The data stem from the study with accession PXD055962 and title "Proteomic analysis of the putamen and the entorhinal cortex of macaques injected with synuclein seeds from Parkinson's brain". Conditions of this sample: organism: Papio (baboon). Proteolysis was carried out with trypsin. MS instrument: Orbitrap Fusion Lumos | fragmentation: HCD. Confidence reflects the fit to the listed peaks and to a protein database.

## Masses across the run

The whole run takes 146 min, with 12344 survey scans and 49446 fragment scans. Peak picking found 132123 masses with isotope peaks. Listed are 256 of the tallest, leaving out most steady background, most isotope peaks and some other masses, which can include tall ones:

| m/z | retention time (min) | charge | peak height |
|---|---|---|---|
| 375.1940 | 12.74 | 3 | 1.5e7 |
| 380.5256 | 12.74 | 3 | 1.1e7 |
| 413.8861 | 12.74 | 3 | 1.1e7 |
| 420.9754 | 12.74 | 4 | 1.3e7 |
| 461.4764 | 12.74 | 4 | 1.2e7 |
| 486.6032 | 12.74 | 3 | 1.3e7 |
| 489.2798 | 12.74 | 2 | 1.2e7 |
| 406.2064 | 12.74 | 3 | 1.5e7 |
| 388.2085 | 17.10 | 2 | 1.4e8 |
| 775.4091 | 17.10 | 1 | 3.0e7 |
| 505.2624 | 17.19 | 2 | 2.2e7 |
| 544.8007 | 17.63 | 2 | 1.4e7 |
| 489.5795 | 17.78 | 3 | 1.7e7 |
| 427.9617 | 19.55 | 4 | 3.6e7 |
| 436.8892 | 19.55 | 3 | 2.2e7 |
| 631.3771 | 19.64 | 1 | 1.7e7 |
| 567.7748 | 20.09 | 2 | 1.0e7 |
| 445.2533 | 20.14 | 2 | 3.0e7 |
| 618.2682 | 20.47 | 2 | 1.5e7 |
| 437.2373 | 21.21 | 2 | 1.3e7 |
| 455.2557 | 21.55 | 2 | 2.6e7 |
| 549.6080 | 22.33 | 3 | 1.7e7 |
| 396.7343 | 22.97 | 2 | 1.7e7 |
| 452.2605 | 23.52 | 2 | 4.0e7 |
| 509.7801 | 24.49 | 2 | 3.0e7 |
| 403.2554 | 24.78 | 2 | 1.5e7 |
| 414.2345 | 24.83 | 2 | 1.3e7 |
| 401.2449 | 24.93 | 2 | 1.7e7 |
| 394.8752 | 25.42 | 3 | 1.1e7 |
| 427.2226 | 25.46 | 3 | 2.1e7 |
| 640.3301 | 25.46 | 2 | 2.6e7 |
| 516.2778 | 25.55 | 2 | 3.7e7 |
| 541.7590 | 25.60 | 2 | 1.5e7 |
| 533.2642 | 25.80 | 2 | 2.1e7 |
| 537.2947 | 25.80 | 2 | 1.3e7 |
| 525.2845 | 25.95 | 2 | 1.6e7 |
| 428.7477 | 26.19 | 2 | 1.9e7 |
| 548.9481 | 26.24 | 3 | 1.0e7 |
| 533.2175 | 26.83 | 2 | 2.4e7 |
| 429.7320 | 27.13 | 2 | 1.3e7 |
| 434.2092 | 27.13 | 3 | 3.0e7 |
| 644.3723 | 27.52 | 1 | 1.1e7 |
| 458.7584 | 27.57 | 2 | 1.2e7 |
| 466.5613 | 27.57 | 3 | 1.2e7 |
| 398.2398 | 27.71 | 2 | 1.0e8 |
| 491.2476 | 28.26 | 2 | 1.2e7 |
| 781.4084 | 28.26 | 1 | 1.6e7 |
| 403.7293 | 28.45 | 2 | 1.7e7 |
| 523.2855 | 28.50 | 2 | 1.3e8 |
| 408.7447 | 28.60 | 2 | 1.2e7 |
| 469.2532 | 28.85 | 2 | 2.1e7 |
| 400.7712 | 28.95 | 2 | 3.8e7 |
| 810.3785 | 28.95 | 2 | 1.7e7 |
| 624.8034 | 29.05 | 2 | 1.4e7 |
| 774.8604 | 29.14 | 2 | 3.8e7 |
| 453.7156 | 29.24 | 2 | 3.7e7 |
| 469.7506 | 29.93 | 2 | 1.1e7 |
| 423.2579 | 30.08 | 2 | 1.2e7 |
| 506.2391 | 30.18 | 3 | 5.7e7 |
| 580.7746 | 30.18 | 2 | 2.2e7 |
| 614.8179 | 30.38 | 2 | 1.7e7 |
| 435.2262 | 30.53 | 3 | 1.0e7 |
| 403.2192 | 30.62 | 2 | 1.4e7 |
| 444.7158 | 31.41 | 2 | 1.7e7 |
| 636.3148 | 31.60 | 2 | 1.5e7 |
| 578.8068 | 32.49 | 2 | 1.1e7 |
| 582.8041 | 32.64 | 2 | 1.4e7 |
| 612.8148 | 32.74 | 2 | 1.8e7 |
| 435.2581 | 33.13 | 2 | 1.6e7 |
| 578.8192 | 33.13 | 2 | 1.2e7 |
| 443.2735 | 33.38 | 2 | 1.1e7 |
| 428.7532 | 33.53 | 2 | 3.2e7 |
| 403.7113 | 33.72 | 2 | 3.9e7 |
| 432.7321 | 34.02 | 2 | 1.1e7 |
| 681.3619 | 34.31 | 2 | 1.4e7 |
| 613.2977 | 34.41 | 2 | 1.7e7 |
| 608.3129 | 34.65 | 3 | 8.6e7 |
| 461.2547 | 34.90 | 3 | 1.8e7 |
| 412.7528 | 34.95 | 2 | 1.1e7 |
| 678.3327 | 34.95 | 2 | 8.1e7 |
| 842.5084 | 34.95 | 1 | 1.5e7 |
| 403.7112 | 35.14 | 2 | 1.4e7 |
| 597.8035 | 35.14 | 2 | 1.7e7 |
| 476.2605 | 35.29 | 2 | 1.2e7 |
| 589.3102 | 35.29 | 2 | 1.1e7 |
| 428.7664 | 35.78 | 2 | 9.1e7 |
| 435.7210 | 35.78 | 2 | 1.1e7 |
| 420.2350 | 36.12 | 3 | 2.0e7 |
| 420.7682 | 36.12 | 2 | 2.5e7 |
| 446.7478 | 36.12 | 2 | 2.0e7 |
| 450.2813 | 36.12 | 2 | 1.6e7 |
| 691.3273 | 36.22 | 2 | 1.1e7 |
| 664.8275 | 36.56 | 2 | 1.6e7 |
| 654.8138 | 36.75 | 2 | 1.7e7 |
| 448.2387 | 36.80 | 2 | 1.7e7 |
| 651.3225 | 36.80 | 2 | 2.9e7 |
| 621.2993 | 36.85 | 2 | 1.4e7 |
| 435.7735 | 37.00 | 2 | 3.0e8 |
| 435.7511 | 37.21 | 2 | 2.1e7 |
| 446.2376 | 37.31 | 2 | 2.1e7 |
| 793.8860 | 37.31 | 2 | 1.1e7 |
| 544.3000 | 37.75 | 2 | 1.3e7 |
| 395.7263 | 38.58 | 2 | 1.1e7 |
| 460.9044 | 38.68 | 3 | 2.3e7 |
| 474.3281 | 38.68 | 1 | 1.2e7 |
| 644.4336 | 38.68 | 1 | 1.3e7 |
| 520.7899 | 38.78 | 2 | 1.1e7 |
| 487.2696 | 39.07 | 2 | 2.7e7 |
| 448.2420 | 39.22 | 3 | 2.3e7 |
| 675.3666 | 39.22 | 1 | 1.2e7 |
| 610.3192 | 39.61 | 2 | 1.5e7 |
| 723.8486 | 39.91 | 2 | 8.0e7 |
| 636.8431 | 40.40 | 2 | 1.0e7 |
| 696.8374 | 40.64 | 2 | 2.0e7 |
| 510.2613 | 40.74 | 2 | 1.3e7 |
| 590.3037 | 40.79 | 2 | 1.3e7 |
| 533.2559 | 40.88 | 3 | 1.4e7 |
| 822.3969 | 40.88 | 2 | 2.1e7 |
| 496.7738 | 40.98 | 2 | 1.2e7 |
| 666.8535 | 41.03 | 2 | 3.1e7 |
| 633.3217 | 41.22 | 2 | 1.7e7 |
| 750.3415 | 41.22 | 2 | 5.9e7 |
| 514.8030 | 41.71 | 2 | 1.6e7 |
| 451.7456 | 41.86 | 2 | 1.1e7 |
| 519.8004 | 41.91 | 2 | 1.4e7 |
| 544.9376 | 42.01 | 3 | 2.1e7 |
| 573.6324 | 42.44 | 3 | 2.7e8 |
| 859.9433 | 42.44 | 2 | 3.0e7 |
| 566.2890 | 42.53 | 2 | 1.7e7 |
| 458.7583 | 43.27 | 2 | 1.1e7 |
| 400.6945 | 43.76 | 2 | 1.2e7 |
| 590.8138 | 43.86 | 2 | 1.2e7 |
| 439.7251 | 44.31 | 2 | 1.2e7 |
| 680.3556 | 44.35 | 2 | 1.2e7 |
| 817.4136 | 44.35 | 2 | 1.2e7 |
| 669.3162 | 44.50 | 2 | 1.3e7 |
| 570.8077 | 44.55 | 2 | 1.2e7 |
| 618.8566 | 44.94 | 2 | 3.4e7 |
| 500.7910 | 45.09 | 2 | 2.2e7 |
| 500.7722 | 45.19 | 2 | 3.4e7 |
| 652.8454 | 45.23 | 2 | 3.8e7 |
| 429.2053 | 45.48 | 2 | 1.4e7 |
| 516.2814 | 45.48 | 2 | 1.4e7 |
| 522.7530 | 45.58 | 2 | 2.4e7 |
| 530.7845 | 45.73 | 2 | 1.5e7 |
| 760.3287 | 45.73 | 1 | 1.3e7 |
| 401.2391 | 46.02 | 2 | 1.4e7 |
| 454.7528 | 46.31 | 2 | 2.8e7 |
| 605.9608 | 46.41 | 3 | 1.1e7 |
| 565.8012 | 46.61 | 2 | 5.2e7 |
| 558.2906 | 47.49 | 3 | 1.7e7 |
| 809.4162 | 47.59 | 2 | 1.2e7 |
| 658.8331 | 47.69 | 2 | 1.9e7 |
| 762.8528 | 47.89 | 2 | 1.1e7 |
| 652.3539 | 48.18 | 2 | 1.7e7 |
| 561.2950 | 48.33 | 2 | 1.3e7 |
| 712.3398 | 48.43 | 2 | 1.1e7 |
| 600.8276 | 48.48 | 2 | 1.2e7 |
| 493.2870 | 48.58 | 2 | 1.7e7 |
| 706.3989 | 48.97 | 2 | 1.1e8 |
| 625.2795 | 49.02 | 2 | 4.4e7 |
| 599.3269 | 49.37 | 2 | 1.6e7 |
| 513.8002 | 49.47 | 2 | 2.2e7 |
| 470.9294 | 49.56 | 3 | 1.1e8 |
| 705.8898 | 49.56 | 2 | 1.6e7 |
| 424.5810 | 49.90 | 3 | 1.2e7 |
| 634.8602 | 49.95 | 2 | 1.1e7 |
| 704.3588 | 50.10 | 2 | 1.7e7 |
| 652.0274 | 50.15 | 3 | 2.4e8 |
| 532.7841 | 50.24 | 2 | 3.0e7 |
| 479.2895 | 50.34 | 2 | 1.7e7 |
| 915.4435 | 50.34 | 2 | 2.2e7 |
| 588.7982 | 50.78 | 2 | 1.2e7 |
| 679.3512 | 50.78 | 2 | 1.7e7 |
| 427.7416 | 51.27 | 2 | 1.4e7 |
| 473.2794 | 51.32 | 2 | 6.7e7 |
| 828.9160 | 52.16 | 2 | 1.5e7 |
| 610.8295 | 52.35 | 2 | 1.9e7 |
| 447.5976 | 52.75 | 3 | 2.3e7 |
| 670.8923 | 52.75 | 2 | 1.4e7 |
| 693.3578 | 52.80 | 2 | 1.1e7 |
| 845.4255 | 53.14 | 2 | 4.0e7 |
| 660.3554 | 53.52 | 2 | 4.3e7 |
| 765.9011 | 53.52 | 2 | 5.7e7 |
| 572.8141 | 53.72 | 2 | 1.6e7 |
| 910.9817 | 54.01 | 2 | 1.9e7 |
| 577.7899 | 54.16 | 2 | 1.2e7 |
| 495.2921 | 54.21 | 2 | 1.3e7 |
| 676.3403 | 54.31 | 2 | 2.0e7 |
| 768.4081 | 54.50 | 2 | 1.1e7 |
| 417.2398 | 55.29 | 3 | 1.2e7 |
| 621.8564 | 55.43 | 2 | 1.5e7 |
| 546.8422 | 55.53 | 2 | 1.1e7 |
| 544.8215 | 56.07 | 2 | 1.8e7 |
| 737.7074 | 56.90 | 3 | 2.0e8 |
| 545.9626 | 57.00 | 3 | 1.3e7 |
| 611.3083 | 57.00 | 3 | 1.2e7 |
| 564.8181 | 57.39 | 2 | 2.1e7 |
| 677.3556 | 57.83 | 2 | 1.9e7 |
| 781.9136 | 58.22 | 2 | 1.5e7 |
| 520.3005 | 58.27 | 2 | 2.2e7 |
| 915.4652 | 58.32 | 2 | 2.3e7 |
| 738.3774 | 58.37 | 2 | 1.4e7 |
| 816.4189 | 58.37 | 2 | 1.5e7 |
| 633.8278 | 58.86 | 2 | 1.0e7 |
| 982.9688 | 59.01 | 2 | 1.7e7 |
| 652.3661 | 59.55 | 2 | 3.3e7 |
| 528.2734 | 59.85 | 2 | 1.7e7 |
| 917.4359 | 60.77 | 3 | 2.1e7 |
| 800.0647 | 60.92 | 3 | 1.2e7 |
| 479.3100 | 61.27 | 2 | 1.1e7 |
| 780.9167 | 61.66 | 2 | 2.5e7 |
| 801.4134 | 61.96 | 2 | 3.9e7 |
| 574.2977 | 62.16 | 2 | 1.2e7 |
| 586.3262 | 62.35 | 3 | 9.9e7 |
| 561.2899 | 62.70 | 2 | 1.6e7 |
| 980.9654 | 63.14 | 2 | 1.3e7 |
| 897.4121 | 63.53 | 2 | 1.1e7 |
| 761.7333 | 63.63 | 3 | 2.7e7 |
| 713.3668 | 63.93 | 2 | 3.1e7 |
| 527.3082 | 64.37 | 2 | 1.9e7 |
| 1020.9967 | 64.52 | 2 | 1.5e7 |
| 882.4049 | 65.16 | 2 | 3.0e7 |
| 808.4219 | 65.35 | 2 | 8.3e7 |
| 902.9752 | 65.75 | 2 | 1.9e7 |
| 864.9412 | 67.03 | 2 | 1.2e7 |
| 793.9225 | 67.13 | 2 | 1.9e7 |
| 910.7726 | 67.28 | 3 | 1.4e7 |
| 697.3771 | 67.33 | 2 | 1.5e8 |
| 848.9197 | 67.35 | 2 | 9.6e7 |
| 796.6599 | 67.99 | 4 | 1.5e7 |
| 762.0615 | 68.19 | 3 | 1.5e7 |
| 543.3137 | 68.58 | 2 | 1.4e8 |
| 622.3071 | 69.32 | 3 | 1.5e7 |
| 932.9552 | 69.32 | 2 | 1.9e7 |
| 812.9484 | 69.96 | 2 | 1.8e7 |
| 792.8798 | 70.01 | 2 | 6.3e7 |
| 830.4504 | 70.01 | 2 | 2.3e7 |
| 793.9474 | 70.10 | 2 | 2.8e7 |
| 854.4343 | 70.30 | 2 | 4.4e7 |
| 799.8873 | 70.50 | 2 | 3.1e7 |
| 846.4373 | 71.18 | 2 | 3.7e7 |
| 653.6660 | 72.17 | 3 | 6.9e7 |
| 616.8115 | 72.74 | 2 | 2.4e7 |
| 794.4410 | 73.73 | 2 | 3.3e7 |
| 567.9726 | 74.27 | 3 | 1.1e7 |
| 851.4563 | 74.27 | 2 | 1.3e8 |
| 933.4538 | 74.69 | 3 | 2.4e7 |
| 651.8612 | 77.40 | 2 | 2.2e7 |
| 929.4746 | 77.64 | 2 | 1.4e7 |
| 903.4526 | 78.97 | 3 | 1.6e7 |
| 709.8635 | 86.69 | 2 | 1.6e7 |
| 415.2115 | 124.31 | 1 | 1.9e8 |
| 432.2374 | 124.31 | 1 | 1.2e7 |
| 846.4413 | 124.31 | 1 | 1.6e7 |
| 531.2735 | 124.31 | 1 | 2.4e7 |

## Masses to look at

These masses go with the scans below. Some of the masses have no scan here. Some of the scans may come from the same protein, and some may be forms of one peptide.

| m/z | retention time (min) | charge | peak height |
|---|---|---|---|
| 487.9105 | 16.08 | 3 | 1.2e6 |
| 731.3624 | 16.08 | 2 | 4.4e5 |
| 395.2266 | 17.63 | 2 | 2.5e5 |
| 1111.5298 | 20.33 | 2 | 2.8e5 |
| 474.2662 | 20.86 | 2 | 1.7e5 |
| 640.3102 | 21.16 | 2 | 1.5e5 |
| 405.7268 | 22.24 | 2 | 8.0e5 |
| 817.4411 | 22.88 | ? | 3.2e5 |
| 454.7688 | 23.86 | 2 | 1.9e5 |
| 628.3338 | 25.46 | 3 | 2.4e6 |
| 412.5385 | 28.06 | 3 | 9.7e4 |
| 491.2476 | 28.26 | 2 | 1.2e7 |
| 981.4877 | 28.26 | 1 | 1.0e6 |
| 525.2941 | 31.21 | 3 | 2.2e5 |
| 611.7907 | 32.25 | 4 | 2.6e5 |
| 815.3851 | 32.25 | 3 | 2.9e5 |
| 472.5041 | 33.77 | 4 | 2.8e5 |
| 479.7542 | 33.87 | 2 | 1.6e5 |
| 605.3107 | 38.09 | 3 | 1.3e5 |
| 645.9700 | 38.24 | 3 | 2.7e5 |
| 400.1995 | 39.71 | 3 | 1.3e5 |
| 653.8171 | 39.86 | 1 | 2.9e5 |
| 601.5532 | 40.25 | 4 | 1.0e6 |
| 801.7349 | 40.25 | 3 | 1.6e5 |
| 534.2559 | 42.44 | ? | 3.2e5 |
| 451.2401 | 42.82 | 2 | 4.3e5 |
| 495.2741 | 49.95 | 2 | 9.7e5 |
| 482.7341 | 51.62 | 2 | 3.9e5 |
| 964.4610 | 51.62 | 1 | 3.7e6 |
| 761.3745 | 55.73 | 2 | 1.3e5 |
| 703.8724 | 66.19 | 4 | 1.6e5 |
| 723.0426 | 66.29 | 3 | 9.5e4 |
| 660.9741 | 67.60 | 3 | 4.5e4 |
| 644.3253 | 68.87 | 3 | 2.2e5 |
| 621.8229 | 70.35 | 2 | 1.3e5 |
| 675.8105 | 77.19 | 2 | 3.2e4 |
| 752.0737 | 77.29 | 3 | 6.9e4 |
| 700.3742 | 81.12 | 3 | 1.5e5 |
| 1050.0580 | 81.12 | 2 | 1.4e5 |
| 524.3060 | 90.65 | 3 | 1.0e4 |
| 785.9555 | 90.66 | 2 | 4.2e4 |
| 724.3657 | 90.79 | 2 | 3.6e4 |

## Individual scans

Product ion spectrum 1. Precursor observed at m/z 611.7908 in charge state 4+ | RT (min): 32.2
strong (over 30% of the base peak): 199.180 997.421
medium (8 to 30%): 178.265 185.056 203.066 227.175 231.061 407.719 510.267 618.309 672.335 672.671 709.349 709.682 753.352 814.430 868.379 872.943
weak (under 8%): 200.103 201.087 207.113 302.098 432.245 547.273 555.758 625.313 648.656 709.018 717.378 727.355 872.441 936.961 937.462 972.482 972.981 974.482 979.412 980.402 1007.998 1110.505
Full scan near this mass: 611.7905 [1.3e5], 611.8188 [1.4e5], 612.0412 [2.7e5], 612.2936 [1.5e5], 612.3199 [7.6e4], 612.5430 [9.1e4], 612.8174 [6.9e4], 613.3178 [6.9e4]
Proposed peptide: DDAQAAEAEASKKDEAPVADGVEK (probable, 90%)
Annotation: 432.245: y4, 547.273: y5, 618.309: y6, 717.378: y7, 814.430: y8, 407.719: y8(2+), 872.441: y17(2+), 936.961: y18(2+), 972.482: y19(2+), 648.656: y19(3+), 1007.998: y20(2+), 672.335: y20(3+), 231.061: b2, 302.098: b3, 203.066: a2, 672.671: y20(3+) 13C, 872.943: y17(2+) 13C, 937.462: y18(2+) 13C, 972.981: y19(2+) 13C
Probably co-isolated: LIEDNEYTAR [z=2] - 227.175: b2, 510.267: y4, 753.352: y6, 868.379: y7, 997.421: y8, 1110.505: y9

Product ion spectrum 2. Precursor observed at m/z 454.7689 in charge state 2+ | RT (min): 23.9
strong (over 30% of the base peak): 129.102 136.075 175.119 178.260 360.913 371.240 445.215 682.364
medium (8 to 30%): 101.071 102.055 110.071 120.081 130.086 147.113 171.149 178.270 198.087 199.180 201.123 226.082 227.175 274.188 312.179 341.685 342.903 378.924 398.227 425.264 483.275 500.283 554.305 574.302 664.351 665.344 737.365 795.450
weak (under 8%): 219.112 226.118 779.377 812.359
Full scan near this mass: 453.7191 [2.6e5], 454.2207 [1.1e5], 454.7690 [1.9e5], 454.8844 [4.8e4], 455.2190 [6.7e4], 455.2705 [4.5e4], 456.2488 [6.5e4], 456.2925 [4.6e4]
Proposed peptide: ILQEIHR (secure, 98%)
Annotation: 175.119: y1, 312.179: y2, 425.264: y3, 554.305: y4, 682.364: y5, 341.685: y5(2+), 795.450: y6, 398.227: y6(2+), 227.175: b2, 664.351: y5-H2O, 665.344: y5-NH3, 199.180: a2, 101.071: imm. Q, 102.055: imm. E, 110.071: imm. H

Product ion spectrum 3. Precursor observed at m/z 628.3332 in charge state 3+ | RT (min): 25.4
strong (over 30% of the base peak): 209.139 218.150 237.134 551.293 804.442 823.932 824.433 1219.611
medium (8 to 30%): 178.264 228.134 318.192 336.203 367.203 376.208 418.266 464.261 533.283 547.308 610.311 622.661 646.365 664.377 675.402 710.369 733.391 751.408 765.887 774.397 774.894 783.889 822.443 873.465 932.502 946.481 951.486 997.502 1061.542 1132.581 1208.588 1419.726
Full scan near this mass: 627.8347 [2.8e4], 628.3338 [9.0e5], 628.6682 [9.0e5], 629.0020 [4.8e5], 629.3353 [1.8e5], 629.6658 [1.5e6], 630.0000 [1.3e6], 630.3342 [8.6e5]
Proposed peptide: KPHTSLTTAASPVSTSAGGI (favoured, 75%); alternatively none of these (outside chance, 25%)
Annotation: 946.481: y11, 1219.611: y14, 1419.726: y16, 464.261: b4, 551.293: b5, 664.377: b6, 228.134: y3-H2O, 533.283: b5-H2O, 622.661: parent-NH3(3+)

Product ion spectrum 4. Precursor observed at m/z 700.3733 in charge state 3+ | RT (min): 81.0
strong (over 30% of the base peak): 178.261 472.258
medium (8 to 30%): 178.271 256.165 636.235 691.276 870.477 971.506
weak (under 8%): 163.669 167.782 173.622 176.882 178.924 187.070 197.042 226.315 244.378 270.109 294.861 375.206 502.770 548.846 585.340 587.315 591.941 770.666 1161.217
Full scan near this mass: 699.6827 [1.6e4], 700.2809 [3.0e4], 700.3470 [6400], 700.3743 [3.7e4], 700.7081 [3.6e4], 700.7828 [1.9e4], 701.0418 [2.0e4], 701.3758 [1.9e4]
Proposed peptide: AAIFPGDTILETGEVIPPMK (probable, 90%)
Annotation: 375.206: y3, 472.258: y4, 585.340: y5, 870.477: y8, 971.506: y9, 256.165: b3, 270.109: int. PGD

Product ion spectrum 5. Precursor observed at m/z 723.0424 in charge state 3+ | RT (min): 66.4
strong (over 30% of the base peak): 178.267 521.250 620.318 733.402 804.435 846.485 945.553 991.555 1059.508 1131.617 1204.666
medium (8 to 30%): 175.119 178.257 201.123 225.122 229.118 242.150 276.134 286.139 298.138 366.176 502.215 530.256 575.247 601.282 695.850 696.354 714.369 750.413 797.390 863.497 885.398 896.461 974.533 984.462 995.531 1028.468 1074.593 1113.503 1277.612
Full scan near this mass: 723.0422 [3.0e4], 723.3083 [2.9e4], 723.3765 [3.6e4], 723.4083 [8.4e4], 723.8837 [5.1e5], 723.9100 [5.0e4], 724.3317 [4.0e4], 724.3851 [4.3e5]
Proposed peptide: DFHGLVQVVIPQDESAASVR (probable, 90%)
Annotation: 175.119: y1, 1059.508: y10, 530.256: y10(2+), 797.390: b7, 896.461: b8, 995.531: b9, 521.250: y10-H2O(2+)
Probably co-isolated: SDIGEVILVGGMTR [z=2] - 502.215: b5, 601.282: b6, 620.318: y6, 714.369: b7, 733.402: y7, 846.485: y8, 945.553: y9, 1074.593: y10, 1131.617: y11

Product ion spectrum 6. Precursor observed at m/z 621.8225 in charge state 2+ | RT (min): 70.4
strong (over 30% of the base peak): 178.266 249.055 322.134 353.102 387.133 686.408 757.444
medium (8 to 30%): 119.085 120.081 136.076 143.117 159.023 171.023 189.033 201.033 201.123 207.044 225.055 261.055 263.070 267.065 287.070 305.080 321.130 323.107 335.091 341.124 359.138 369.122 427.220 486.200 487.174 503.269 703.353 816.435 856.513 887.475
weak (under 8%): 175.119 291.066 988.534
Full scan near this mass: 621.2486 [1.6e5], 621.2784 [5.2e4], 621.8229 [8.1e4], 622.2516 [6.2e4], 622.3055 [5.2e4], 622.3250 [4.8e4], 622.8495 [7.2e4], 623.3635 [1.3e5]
Proposed peptide: C(pyrocam)GSVVAPITDLK (uncertain, 40%); alternatively none of these (uncertain, 60%)
Annotation: 686.408: y6, 757.444: y7, 856.513: y8, 201.033: b2, 387.133: b4, 486.200: b5, 369.122: b4-H2O, 359.138: a4, 427.220: int. PITD

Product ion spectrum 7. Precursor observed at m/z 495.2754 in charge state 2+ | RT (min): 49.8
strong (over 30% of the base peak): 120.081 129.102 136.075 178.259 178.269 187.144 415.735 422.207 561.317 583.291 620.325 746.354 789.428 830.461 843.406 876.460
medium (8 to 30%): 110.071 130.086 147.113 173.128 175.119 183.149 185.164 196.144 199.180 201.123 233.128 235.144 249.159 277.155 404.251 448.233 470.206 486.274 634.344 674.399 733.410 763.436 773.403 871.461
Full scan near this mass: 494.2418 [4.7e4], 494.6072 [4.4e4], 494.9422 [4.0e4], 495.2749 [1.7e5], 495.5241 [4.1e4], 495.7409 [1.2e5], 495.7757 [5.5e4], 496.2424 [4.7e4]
Proposed peptide: LSDLLLC(cam)R (secure, 99%)
Annotation: 175.119: y1, 448.233: y3, 561.317: y4, 674.399: y5, 789.428: y6, 876.460: y7, 201.123: b2, 173.128: a2, 486.274: parent-H2O(2+)

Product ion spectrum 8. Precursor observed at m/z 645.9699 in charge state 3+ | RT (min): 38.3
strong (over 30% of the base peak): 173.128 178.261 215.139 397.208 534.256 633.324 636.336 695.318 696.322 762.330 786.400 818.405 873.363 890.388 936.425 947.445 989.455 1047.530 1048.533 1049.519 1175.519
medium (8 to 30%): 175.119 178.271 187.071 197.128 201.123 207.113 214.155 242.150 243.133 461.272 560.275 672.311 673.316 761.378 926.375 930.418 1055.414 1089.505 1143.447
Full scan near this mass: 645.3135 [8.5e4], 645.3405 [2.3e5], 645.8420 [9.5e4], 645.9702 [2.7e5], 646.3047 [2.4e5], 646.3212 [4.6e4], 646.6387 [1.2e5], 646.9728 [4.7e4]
Proposed peptide: KEEFVQGEVQDSYSYK (secure, 99%)
Annotation: 397.208: y3, 560.275: y4, 762.330: y6, 890.388: y7, 989.455: y8, 1175.519: y10, 534.256: b4, 633.324: b5, 761.378: b6, 818.405: b7, 947.445: b8, 873.363: y7-NH3, 930.418: b8-NH3, 187.071: int. GE

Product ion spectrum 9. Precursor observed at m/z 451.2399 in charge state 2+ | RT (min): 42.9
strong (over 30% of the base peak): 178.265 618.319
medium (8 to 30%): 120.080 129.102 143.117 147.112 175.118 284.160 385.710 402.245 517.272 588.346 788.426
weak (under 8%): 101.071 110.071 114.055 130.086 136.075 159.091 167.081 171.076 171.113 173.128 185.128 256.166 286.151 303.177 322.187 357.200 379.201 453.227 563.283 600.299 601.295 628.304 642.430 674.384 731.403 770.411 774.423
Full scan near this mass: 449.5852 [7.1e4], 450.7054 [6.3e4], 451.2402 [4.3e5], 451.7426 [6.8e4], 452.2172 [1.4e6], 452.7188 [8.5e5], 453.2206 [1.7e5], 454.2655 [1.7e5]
Proposed peptide: (ac)-AGLTDVQR (secure, 99%)
Annotation: 175.118: y1, 303.177: y2, 402.245: y3, 517.272: y4, 618.319: y5, 731.403: y6, 788.426: y7, 114.055: b1, 171.076: b2, 284.160: b3, 286.151: y2-NH3, 601.295: y5-NH3, 357.200: y6-H2O(2+), 770.411: y7-H2O, 385.710: y7-H2O(2+), 256.166: a3, 143.117: int. GL-CO, 171.113: int. GL, 101.071: imm. Q

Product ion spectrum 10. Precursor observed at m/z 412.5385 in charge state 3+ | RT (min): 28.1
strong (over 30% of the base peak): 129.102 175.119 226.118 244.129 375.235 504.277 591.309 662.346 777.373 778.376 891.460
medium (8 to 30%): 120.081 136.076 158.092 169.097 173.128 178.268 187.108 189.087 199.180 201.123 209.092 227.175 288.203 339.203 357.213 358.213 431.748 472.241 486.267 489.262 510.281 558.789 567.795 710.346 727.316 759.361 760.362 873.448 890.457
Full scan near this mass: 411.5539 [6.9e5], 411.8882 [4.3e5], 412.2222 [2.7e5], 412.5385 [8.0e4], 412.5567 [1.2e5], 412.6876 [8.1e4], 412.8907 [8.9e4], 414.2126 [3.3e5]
Proposed peptide: EEDFIRPSSR (probable, 90%)
Annotation: 175.119: y1, 358.213: y6(2+), 431.748: y7(2+), 489.262: y8(2+), 158.092: y1-NH3, 120.081: imm. F
Probably co-isolated: VDKLDASESLR [z=3] - 288.203: y2, 375.235: y3, 504.277: y4, 591.309: y5, 662.346: y6, 777.373: y7, 890.457: y8

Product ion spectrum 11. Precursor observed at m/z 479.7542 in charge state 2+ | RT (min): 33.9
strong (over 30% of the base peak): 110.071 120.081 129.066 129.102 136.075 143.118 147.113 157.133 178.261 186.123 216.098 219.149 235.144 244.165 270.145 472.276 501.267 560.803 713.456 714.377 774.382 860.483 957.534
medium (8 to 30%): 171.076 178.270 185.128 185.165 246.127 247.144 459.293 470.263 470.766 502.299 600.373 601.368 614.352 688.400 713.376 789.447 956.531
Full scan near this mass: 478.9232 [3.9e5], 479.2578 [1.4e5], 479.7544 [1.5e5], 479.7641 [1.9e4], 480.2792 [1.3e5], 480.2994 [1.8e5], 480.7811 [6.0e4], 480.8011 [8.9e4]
Proposed peptide: AIC(cam)IPEGAK (secure, 99%)
Annotation: 147.113: y1, 501.267: y5, 614.352: y6, 774.382: y7, 185.128: b2, 129.102: y1-H2O, 157.133: a2

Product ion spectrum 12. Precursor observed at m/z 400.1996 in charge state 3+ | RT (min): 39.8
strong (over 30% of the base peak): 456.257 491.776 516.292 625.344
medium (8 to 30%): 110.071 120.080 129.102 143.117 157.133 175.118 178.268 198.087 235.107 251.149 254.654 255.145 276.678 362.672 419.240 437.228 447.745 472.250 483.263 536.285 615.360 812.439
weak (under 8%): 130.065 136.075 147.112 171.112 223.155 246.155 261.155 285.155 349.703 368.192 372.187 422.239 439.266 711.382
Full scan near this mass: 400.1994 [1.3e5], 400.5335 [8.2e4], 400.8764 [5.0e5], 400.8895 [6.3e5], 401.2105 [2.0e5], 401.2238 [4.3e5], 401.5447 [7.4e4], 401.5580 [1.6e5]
Proposed peptide: DFVLHDPEAR (probable, 90%)
Annotation: 175.118: y1, 246.155: y2, 472.250: y4, 362.672: y6(2+), 235.107: a2, 110.071: imm. H, 120.080: imm. F

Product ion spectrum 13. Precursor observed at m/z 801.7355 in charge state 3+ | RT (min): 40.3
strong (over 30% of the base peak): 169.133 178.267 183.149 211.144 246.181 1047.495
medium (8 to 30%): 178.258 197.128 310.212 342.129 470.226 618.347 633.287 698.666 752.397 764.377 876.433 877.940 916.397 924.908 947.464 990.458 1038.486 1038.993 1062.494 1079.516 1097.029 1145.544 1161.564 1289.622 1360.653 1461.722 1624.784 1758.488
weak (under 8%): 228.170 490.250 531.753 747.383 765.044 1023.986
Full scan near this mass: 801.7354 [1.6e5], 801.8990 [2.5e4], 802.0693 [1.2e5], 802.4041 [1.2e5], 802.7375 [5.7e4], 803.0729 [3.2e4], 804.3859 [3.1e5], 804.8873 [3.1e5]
Proposed peptide: IPVPEDKYTAQVDAEEKEDVK (secure, 99%)
Annotation: 246.181: y2, 490.250: y4, 618.347: y5, 747.383: y6, 876.433: y7, 947.464: y8, 1062.494: y9, 531.753: y9(2+), 1161.564: y10, 1289.622: y11, 1360.653: y12, 1461.722: y13, 1624.784: y14, 1047.495: y18(2+), 698.666: y18(3+), 1097.029: y19(2+), 1145.544: y20(2+), 211.144: b2, 310.212: b3, 764.377: b14(2+), 1079.516: b19(2+), 228.170: y2-H2O, 990.458: y17-NH3(2+), 1038.486: y18-H2O(2+), 1038.993: y18-NH3(2+), 183.149: a2, 169.133: int. PV-CO, 197.128: int. PV, 342.129: int. PED, 470.226: int. PEDK, 633.287: int. PEDKY

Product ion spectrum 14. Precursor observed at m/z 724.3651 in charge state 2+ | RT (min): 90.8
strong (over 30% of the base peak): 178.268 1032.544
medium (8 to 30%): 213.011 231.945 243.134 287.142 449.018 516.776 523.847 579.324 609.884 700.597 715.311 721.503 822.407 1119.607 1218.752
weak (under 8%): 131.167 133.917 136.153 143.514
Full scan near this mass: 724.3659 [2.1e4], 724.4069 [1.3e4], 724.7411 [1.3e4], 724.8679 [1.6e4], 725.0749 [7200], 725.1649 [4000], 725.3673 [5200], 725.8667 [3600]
Proposed peptide: (ac)-MLEPLNEGFLSR (probable, 90%)
Annotation: 579.324: y5, 822.407: y7, 1032.544: y9, 516.776: y9(2+), 287.142: b2

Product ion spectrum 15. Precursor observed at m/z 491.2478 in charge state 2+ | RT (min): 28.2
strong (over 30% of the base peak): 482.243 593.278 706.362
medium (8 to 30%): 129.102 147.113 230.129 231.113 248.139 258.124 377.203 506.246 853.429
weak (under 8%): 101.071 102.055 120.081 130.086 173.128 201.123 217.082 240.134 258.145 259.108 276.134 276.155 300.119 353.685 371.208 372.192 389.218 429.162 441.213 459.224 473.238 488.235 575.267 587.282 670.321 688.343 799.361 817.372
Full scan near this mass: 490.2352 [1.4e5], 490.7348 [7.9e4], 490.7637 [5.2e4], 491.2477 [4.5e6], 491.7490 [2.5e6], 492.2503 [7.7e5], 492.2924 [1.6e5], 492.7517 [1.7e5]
Proposed peptide: QFLSETEK (secure, 99%)
Annotation: 147.113: y1, 276.155: y2, 377.203: y3, 506.246: y4, 593.278: y5, 706.362: y6, 353.685: y6(2+), 853.429: y7, 276.134: b2, 389.218: b3, 129.102: y1-H2O, 130.086: y1-NH3, 258.145: y2-H2O, 488.235: y4-H2O, 575.267: y5-H2O, 258.124: b2-H2O, 259.108: b2-NH3, 371.208: b3-H2O, 372.192: b3-NH3, 459.224: b4-NH3, 587.282: b5-H2O, 817.372: b7-H2O, 101.071: a1, 248.139: a2, 482.243: parent-H2O(2+), 173.128: int. LS-CO, 201.123: int. LS, 217.082: int. SE, 102.055: imm. E, 120.081: imm. F

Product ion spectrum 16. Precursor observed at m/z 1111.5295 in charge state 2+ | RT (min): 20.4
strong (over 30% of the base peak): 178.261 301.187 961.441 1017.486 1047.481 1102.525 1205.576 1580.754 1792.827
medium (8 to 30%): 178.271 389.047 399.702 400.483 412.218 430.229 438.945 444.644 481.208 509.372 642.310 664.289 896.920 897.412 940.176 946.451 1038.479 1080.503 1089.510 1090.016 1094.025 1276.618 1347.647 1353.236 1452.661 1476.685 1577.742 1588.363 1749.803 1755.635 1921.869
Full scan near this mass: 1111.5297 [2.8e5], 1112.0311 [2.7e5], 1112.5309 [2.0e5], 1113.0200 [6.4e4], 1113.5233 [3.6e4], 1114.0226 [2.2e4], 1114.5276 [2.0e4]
Proposed peptide: unknown

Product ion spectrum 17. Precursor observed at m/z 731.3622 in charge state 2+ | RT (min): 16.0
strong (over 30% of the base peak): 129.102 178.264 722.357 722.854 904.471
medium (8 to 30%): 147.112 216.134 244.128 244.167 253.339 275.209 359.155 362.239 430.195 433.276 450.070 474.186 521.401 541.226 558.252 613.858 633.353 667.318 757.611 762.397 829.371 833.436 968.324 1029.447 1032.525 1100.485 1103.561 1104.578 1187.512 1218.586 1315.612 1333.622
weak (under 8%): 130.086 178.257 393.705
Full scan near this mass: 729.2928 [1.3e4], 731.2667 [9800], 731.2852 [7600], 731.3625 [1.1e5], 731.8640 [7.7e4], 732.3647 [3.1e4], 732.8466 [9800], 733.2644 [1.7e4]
Proposed peptide: KDDAQAAEAEASKK (secure, 99%)
Annotation: 147.112: y1, 275.209: y2, 362.239: y3, 433.276: y4, 633.353: y6, 762.397: y7, 833.436: y8, 904.471: y9, 1032.525: y10, 1103.561: y11, 1218.586: y12, 1333.622: y13, 667.318: y13(2+), 244.128: b2, 359.155: b3, 430.195: b4, 558.252: b5, 829.371: b8, 1029.447: b10, 1100.485: b11, 1187.512: b12, 1315.612: b13, 129.102: y1-H2O, 130.086: y1-NH3, 541.226: b5-NH3, 216.134: a2, 722.357: parent-H2O(2+), 722.854: parent-NH3(2+)

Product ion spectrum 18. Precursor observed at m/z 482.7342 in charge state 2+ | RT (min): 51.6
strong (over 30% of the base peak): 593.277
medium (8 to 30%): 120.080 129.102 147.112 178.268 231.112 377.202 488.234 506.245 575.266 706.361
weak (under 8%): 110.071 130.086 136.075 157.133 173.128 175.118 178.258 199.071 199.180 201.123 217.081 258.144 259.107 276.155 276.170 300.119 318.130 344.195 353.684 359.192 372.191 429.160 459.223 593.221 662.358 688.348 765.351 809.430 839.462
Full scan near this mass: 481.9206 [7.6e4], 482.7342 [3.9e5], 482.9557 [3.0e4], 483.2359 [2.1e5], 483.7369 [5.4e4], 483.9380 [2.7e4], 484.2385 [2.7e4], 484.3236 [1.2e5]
Relative to scan 15, this peptide measures about 17.03 Da lighter. Shared peaks include that scan's y1, y2, y3, y4, y5, y6 and y6(2+). Moved by the same mass: that scan's b2 to 259.107, b3 to 372.191.
Proposed peptide: (pyro)-QFLSETEK (secure, 99%)
Annotation: 147.112: y1, 276.155: y2, 377.202: y3, 506.245: y4, 593.277: y5, 706.361: y6, 353.684: y6(2+), 259.107: b2, 372.191: b3, 459.223: b4, 129.102: y1-H2O, 130.086: y1-NH3, 258.144: y2-H2O, 359.192: y3-H2O, 488.234: y4-H2O, 575.266: y5-H2O, 688.348: y6-H2O, 231.112: a2, 344.195: a3, 173.128: int. LS-CO, 199.071: int. SE-H2O, 201.123: int. LS, 217.081: int. SE, 300.119: int. SET-H2O, 318.130: int. SET, 120.080: imm. F

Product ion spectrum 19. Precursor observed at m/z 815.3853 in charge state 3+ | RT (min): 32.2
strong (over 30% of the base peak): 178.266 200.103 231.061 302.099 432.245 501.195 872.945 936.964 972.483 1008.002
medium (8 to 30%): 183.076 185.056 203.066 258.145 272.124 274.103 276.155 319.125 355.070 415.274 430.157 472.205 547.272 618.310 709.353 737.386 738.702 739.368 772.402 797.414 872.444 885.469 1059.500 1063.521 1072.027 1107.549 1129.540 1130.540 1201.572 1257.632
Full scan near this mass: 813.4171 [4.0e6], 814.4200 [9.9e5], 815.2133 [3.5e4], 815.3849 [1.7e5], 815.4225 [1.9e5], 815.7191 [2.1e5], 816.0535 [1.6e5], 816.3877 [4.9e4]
Same neutral mass as scan 1, in a different charge state and at about the same time. Recurring here: scan 1's b3, y4, y5, y6, y17(2+), y18(2+), y19(2+) and y20(2+).
Proposed peptide: DDAQAAEAEASKKDEAPVADGVEK (secure, 99%)
Annotation: 276.155: y2, 432.245: y4, 547.272: y5, 618.310: y6, 885.469: y9, 1129.540: y11, 1257.632: y12, 772.402: y15(2+), 872.444: y17(2+), 936.964: y18(2+), 972.483: y19(2+), 1008.002: y20(2+), 1072.027: y21(2+), 1107.549: y22(2+), 738.702: y22(3+), 231.061: b2, 302.099: b3, 430.157: b4, 501.195: b5, 258.145: y2-H2O, 1063.521: y21-NH3(2+), 203.066: a2, 274.103: a3, 200.103: int. AQ, 272.124: int. AAE, 872.945: y17(2+) 13C, 1130.540: y11 13C

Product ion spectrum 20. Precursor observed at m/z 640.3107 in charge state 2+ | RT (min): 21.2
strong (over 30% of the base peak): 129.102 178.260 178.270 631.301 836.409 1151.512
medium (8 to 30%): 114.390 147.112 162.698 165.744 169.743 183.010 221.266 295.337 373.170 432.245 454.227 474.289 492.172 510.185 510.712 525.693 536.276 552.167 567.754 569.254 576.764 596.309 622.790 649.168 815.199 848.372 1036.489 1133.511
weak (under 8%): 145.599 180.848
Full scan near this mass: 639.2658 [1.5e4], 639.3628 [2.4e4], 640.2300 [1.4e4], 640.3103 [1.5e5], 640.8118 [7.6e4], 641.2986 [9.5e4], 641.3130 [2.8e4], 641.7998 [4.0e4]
Proposed peptide: KDEAPVADGVEK plus a sodium ion in place of a proton (+21.982 Da), site not determined (probable, 90%)
Annotation: 147.112: y1, 432.245: y4, 569.254: y5, 836.409: y8, 454.227: y9(2+), 1036.489: y10, 1151.512: y11, 373.170: b3, 848.372: b8, 1133.511: b11, 129.102: y1-H2O, 567.754: y11-NH3(2+), 631.301: parent-H2O(2+)

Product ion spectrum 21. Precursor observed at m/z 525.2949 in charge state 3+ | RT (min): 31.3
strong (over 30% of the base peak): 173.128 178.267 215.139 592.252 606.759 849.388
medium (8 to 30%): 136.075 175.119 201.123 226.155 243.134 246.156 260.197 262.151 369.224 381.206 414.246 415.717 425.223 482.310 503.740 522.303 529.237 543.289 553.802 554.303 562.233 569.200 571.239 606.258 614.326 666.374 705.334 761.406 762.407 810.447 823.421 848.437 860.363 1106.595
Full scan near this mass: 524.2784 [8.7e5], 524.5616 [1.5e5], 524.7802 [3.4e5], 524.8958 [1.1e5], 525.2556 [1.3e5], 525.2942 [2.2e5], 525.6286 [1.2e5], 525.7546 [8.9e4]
Proposed peptide: LEPKPQAPVAEAAPR (secure, 99%)
Annotation: 175.119: y1, 414.246: y4, 543.289: y5, 614.326: y6, 810.447: y8, 1106.595: y11, 553.802: y11(2+), 666.374: y13(2+), 243.134: b2, 215.139: a2, 522.303: int. PKPQA, 554.303: y11(2+) 13C

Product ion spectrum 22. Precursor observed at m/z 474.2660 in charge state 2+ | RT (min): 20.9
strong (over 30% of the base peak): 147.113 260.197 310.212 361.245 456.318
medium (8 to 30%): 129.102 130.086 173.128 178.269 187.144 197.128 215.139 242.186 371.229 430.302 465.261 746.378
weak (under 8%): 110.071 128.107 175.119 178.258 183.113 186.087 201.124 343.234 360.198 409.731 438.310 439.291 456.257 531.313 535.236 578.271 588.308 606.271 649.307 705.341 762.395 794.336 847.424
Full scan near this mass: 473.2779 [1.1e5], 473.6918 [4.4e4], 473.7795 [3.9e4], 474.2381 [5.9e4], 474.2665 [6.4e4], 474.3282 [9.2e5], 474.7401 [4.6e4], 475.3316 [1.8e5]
Proposed peptide: unidentified

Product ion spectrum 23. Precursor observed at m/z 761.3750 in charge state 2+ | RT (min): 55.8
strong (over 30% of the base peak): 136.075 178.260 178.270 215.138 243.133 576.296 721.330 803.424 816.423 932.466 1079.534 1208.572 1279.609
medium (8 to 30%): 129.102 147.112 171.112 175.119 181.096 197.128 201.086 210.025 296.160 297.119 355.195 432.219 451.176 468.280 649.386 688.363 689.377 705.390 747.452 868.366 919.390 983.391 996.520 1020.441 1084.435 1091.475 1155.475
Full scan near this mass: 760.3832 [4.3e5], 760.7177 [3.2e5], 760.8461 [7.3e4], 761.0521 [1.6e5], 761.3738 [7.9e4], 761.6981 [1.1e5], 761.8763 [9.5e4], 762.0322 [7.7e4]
Proposed peptide: ELAEFENLSDQVK (secure, 99%)
Annotation: 147.112: y1, 576.296: y5, 689.377: y6, 803.424: y7, 932.466: y8, 1079.534: y9, 1208.572: y10, 1279.609: y11, 243.133: b2, 129.102: y1-H2O, 296.160: b3-H2O, 215.138: a2
Probably co-isolated: IPSAVGYQPTLATDM(ox)GTMQER [z=3] - 175.119: y1, 432.219: y3, 468.280: b5, 688.363: b7, 721.330: y6, 816.423: b8, 868.366: y7, 983.391: y8, 1084.435: y9, 1155.475: y10

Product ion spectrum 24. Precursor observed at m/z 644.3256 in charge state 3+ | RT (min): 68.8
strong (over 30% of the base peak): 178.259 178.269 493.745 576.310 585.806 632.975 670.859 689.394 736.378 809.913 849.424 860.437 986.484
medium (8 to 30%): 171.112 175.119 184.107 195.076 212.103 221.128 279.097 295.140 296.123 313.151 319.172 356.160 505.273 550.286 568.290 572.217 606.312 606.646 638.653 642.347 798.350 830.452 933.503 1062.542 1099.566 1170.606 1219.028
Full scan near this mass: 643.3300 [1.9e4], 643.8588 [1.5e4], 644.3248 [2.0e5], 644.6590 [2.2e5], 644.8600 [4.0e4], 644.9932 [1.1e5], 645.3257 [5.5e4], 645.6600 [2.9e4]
Proposed peptide: NPTFMGLALHC(cam)IASVGSR (secure, 99%)
Annotation: 175.119: y1, 319.172: y3, 505.273: y5, 576.310: y6, 689.394: y7, 849.424: y8, 986.484: y9, 493.745: y9(2+), 1099.566: y10, 550.286: y10(2+), 1170.606: y11, 585.806: y11(2+), 642.347: y12(2+), 670.859: y13(2+), 736.378: y14(2+), 809.913: y15(2+), 860.437: y16(2+), 606.312: y17(3+), 212.103: b2, 313.151: b3, 195.076: b2-NH3, 295.140: b3-H2O, 296.123: b3-NH3, 184.107: a2, 638.653: parent-NH3(3+), 171.112: int. GL, 606.646: y17(3+) 13C

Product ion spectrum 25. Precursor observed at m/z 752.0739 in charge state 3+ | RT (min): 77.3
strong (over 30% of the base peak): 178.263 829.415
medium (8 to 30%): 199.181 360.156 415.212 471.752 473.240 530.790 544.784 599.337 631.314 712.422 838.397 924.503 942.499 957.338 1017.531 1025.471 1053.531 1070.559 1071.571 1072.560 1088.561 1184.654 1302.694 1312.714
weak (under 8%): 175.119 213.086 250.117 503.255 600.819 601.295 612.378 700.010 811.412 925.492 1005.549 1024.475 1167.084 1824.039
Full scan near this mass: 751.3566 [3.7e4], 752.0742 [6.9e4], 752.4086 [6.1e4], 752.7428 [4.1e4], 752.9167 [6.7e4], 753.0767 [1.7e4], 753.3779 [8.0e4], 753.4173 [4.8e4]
Proposed peptide: KEDLILPDFLQLPTQGPSSR (secure, 99%)
Annotation: 175.119: y1, 503.255: y5, 631.314: y6, 829.415: y8, 415.212: y8(2+), 942.499: y9, 471.752: y9(2+), 1070.559: y10, 599.337: b5, 712.422: b6, 924.503: b8, 1071.571: b9, 1184.654: b10, 1312.714: b11, 811.412: y8-H2O, 1053.531: y10-NH3, 213.086: int. PD, 360.156: int. PDF, 473.240: int. LPDF, 601.295: int. PDFLQ

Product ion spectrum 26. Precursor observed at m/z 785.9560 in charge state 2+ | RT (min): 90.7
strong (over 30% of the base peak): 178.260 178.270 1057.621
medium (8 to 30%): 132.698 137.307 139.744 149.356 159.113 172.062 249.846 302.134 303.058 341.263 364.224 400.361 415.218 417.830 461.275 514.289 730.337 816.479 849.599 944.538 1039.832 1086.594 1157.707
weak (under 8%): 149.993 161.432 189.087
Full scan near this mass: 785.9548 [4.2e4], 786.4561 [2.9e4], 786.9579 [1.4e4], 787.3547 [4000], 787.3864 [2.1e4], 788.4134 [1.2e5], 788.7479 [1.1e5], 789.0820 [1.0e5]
Proposed peptide: SVDLVIQELINTVK (probable, 90%)
Annotation: 461.275: y4, 816.479: y7, 944.538: y8, 1057.621: y9, 302.134: b3, 415.218: b4, 514.289: b5, 159.113: a2

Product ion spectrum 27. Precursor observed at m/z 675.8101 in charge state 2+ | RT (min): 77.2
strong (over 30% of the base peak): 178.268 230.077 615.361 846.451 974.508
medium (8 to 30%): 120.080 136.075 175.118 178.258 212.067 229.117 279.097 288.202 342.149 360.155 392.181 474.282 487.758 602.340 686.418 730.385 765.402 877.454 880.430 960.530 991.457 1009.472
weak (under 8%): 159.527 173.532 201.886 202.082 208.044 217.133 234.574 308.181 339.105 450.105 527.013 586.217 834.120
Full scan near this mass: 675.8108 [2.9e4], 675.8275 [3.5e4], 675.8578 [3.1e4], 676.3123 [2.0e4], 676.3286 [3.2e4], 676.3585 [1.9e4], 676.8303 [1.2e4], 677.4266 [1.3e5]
Proposed peptide: (pyro)-QMVEDYQWLR (secure, 99%)
Annotation: 175.118: y1, 288.202: y2, 474.282: y3, 602.340: y4, 765.402: y5, 880.430: y6, 1009.472: y7, 342.149: b3, 586.217: b5, 991.457: y7-H2O, 136.075: imm. Y
Probably co-isolated: DNFPFDPPFVR [z=2] - 230.077: b2, 615.361: y5, 730.385: y6, 877.454: y7, 974.508: y8

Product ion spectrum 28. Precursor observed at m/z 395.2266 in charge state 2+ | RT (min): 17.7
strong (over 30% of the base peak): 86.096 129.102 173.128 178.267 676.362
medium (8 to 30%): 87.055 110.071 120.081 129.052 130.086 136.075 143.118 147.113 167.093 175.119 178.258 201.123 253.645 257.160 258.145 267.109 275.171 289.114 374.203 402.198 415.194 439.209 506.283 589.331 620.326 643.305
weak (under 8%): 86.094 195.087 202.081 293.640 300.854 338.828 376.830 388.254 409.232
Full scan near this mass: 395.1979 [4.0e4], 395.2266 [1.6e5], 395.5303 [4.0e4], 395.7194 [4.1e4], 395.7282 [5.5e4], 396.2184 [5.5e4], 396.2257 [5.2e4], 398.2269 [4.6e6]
Proposed peptide: ISSNIQK (secure, 98%)
Annotation: 147.113: y1, 275.171: y2, 388.254: y3, 589.331: y5, 676.362: y6, 201.123: b2, 402.198: b4, 129.102: y1-H2O, 130.086: y1-NH3, 257.160: y2-H2O, 258.145: y2-NH3, 173.128: a2, 374.203: a4, 202.081: int. SN, 289.114: int. SSN, 86.096: imm. L/I, 87.055: imm. N

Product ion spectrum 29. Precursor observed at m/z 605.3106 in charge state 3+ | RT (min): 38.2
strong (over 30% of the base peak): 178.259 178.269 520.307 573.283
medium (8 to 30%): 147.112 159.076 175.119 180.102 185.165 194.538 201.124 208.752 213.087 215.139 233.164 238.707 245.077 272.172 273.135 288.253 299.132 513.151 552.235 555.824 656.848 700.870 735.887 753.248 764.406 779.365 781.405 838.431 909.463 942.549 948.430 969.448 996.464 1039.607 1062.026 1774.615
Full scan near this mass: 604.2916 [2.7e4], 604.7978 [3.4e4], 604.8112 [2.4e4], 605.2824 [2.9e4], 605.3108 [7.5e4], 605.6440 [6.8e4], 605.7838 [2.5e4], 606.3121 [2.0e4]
Proposed peptide: SAANASSDAPPFQLGKPR (probable, 90%)
Annotation: 175.119: y1, 272.172: y2, 942.549: y8, 1039.607: y9, 520.307: y9(2+), 555.824: y10(2+), 656.848: y12(2+), 735.887: y14(2+), 159.076: b2

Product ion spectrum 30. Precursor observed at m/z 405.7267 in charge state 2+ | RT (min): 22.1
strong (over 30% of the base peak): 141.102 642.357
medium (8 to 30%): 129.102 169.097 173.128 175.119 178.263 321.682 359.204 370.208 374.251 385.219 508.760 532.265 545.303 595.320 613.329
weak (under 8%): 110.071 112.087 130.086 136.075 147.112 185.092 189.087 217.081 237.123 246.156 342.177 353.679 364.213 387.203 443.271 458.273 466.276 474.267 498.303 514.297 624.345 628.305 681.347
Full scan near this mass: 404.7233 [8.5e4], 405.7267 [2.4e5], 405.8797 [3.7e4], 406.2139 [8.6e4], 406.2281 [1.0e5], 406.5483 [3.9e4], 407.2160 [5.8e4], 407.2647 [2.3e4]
Proposed peptide: APPSVPSR (secure, 99%)
Annotation: 175.119: y1, 359.204: y3, 458.273: y4, 545.303: y5, 642.357: y6, 321.682: y6(2+), 370.208: y7(2+), 169.097: b2, 342.177: y3-NH3, 624.345: y6-H2O, 141.102: a2, 185.092: int. PS, 112.087: imm. R-NH3

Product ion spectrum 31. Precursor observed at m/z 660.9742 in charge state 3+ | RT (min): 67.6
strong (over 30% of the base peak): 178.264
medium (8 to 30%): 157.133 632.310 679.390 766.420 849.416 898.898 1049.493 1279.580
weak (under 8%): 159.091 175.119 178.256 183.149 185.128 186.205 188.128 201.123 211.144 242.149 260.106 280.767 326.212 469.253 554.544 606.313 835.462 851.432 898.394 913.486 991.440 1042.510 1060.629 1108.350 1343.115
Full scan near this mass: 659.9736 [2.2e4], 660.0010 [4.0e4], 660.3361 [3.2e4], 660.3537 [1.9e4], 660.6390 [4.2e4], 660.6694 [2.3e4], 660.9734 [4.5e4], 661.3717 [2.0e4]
Proposed peptide: ALGAC(cam)DLTEAEGWHFFR with an M+1 precursor (secure, 99%)
Annotation: 175.119: y1, 469.253: y3, 606.313: y4, 849.416: y6, 1049.493: y8, 1279.580: y10, 898.394: y15(2+), 185.128: b2, 242.149: b3, 157.133: a2, 159.091: imm. W, 898.898: y15(2+) 13C

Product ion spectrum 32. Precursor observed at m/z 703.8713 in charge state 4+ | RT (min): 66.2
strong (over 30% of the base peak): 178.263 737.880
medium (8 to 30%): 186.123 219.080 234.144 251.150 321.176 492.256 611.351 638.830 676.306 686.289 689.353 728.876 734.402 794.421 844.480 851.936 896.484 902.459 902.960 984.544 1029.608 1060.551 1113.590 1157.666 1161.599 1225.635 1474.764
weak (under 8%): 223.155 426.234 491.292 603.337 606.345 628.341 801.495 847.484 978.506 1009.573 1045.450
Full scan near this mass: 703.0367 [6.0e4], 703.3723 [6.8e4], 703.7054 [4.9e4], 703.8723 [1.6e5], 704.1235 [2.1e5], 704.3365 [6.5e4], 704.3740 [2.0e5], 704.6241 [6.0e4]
Proposed peptide: GKPSVAALGDLTDLPTYEHIQTALSSK (secure, 99%)
Annotation: 234.144: y2, 321.176: y3, 606.345: y6, 734.402: y7, 847.484: y8, 984.544: y9, 1113.590: y10, 638.830: y11(2+), 689.353: y12(2+), 1474.764: y13, 737.880: y13(2+), 492.256: y13(3+), 794.421: y14(2+), 851.936: y15(2+), 902.459: y16(2+), 186.123: b2, 611.351: b7, 896.484: b10, 1009.573: b11, 1225.635: b13, 728.876: y13-H2O(2+), 223.155: int. HI-CO, 251.150: int. HI, 426.234: int. PSVAA, 902.960: y16(2+) 13C
Probably co-isolated: DMTSEQLDDILK [z=2] - 603.337: y5, 844.480: y7, 1060.551: y9, 1161.599: y10

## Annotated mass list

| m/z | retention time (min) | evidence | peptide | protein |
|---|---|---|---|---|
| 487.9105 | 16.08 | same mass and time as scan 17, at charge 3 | KDDAQAAEAEASKK | GAP43 |
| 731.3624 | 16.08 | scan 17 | KDDAQAAEAEASKK | GAP43 |
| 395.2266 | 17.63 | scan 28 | ISSNIQK | STX7 |
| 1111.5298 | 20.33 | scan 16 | not assigned | - |
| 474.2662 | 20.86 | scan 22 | not assigned | - |
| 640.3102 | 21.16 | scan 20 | KDEAPVADGVEK plus a sodium ion in place of a proton (+21.982 Da), site not determined | GAP43 |
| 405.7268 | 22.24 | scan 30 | APPSVPSR | DNM3 |
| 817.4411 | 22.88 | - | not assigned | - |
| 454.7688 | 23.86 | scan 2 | ILQEIHR | DPP10 |
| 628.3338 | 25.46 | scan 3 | KPHTSLTTAASPVSTSAGGI (uncertain) | PICALM, if the peptide is right |
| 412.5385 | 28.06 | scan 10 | EEDFIRPSSR | PTK2B |
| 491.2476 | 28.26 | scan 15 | QFLSETEK | UCHL1 |
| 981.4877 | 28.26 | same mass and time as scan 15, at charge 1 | QFLSETEK | UCHL1 |
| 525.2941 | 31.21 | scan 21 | LEPKPQAPVAEAAPR | SEPTIN9 |
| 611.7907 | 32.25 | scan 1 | DDAQAAEAEASKKDEAPVADGVEK | GAP43 |
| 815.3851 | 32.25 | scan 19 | DDAQAAEAEASKKDEAPVADGVEK | GAP43 |
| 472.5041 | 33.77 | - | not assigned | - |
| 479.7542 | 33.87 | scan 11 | AIC(cam)IPEGAK | DARS2 |
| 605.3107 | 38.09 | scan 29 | SAANASSDAPPFQLGKPR | RAB11FIP5 |
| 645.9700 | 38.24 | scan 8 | KEEFVQGEVQDSYSYK | SLC17A6 |
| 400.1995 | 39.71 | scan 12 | DFVLHDPEAR | DPP10 |
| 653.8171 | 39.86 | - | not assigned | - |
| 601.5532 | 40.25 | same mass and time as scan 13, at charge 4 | IPVPEDKYTAQVDAEEKEDVK | ATP synthase peripheral stalk subunit d, mitochondrial (A0A096NEG4) |
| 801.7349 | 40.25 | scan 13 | IPVPEDKYTAQVDAEEKEDVK | ATP synthase peripheral stalk subunit d, mitochondrial (A0A096NEG4) |
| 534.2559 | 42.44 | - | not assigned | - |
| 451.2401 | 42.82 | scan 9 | (ac)-AGLTDVQR | DCTN3 |
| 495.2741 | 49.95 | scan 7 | LSDLLLC(cam)R | SYT17 |
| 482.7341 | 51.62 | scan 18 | (pyro)-QFLSETEK | UCHL1 |
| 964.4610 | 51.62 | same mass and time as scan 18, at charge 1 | (pyro)-QFLSETEK | UCHL1 |
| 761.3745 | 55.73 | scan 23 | ELAEFENLSDQVK | SAT2 |
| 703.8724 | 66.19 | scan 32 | GKPSVAALGDLTDLPTYEHIQTALSSK | PMPCA |
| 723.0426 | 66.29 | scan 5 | DFHGLVQVVIPQDESAASVR | DARS2 |
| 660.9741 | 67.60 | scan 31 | ALGAC(cam)DLTEAEGWHFFR with an M+1 precursor | SAT2 |
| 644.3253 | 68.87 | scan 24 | NPTFMGLALHC(cam)IASVGSR | AP2A2 |
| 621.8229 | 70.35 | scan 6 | C(pyrocam)GSVVAPITDLK (only a guess) | DPP10, if the peptide is right |
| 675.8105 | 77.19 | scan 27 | (pyro)-QMVEDYQWLR | PTK2B |
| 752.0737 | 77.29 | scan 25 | KEDLILPDFLQLPTQGPSSR | RGS14 |
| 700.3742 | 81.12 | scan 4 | AAIFPGDTILETGEVIPPMK | TOPORS |
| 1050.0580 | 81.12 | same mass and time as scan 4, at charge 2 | AAIFPGDTILETGEVIPPMK | TOPORS |
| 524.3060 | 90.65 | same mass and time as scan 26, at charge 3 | SVDLVIQELINTVK | DNM3 |
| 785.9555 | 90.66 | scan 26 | SVDLVIQELINTVK | DNM3 |
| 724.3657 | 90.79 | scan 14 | (ac)-MLEPLNEGFLSR | SYT17 |

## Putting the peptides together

- Scans 1, 17, 19 and 20: 3 peptides of Neuromodulin (GAP43, A0A8I5N5I7, Papio anubis). These scans cover residues 91-115 of its 273 residues.
- Scans 2 and 12: 2 peptides of Dipeptidyl peptidase like 10 (DPP10, A0A2I3N9R2, Papio anubis). These scans cover residues 82-91 and 615-621 of its 800 residues. Scan 6 may belong here too.
- Scans 5 and 11: 2 peptides of Aspartate--tRNA ligase, mitochondrial (DARS2, A0A096N1C4, Papio anubis). These scans cover residues 85-104 and 369-377 of its 645 residues.
- Scans 7 and 14: 2 peptides of Synaptotagmin-17 (SYT17, A0A096MWV5, Papio anubis). These scans cover residues 1-20 of its 470 residues.
- Scans 10 and 27: 2 peptides of Protein-tyrosine kinase 2-beta (PTK2B, A0A2I3MDU3, Papio anubis). These scans cover residues 781-790 and 814-823 of its 1019 residues.
- Scans 23 and 31: 2 peptides of Spermidine/spermine N1-acetyltransferase family member 2 (SAT2, A0A2I3LGW1, Papio anubis). These scans cover residues 23-35 and 142-158 of its 170 residues.
- Scans 26 and 30: 2 peptides of Dynamin-3 (DNM3, A0A096MZS3, Papio anubis). These scans cover residues 427-440 and 835-842 of its 863 residues.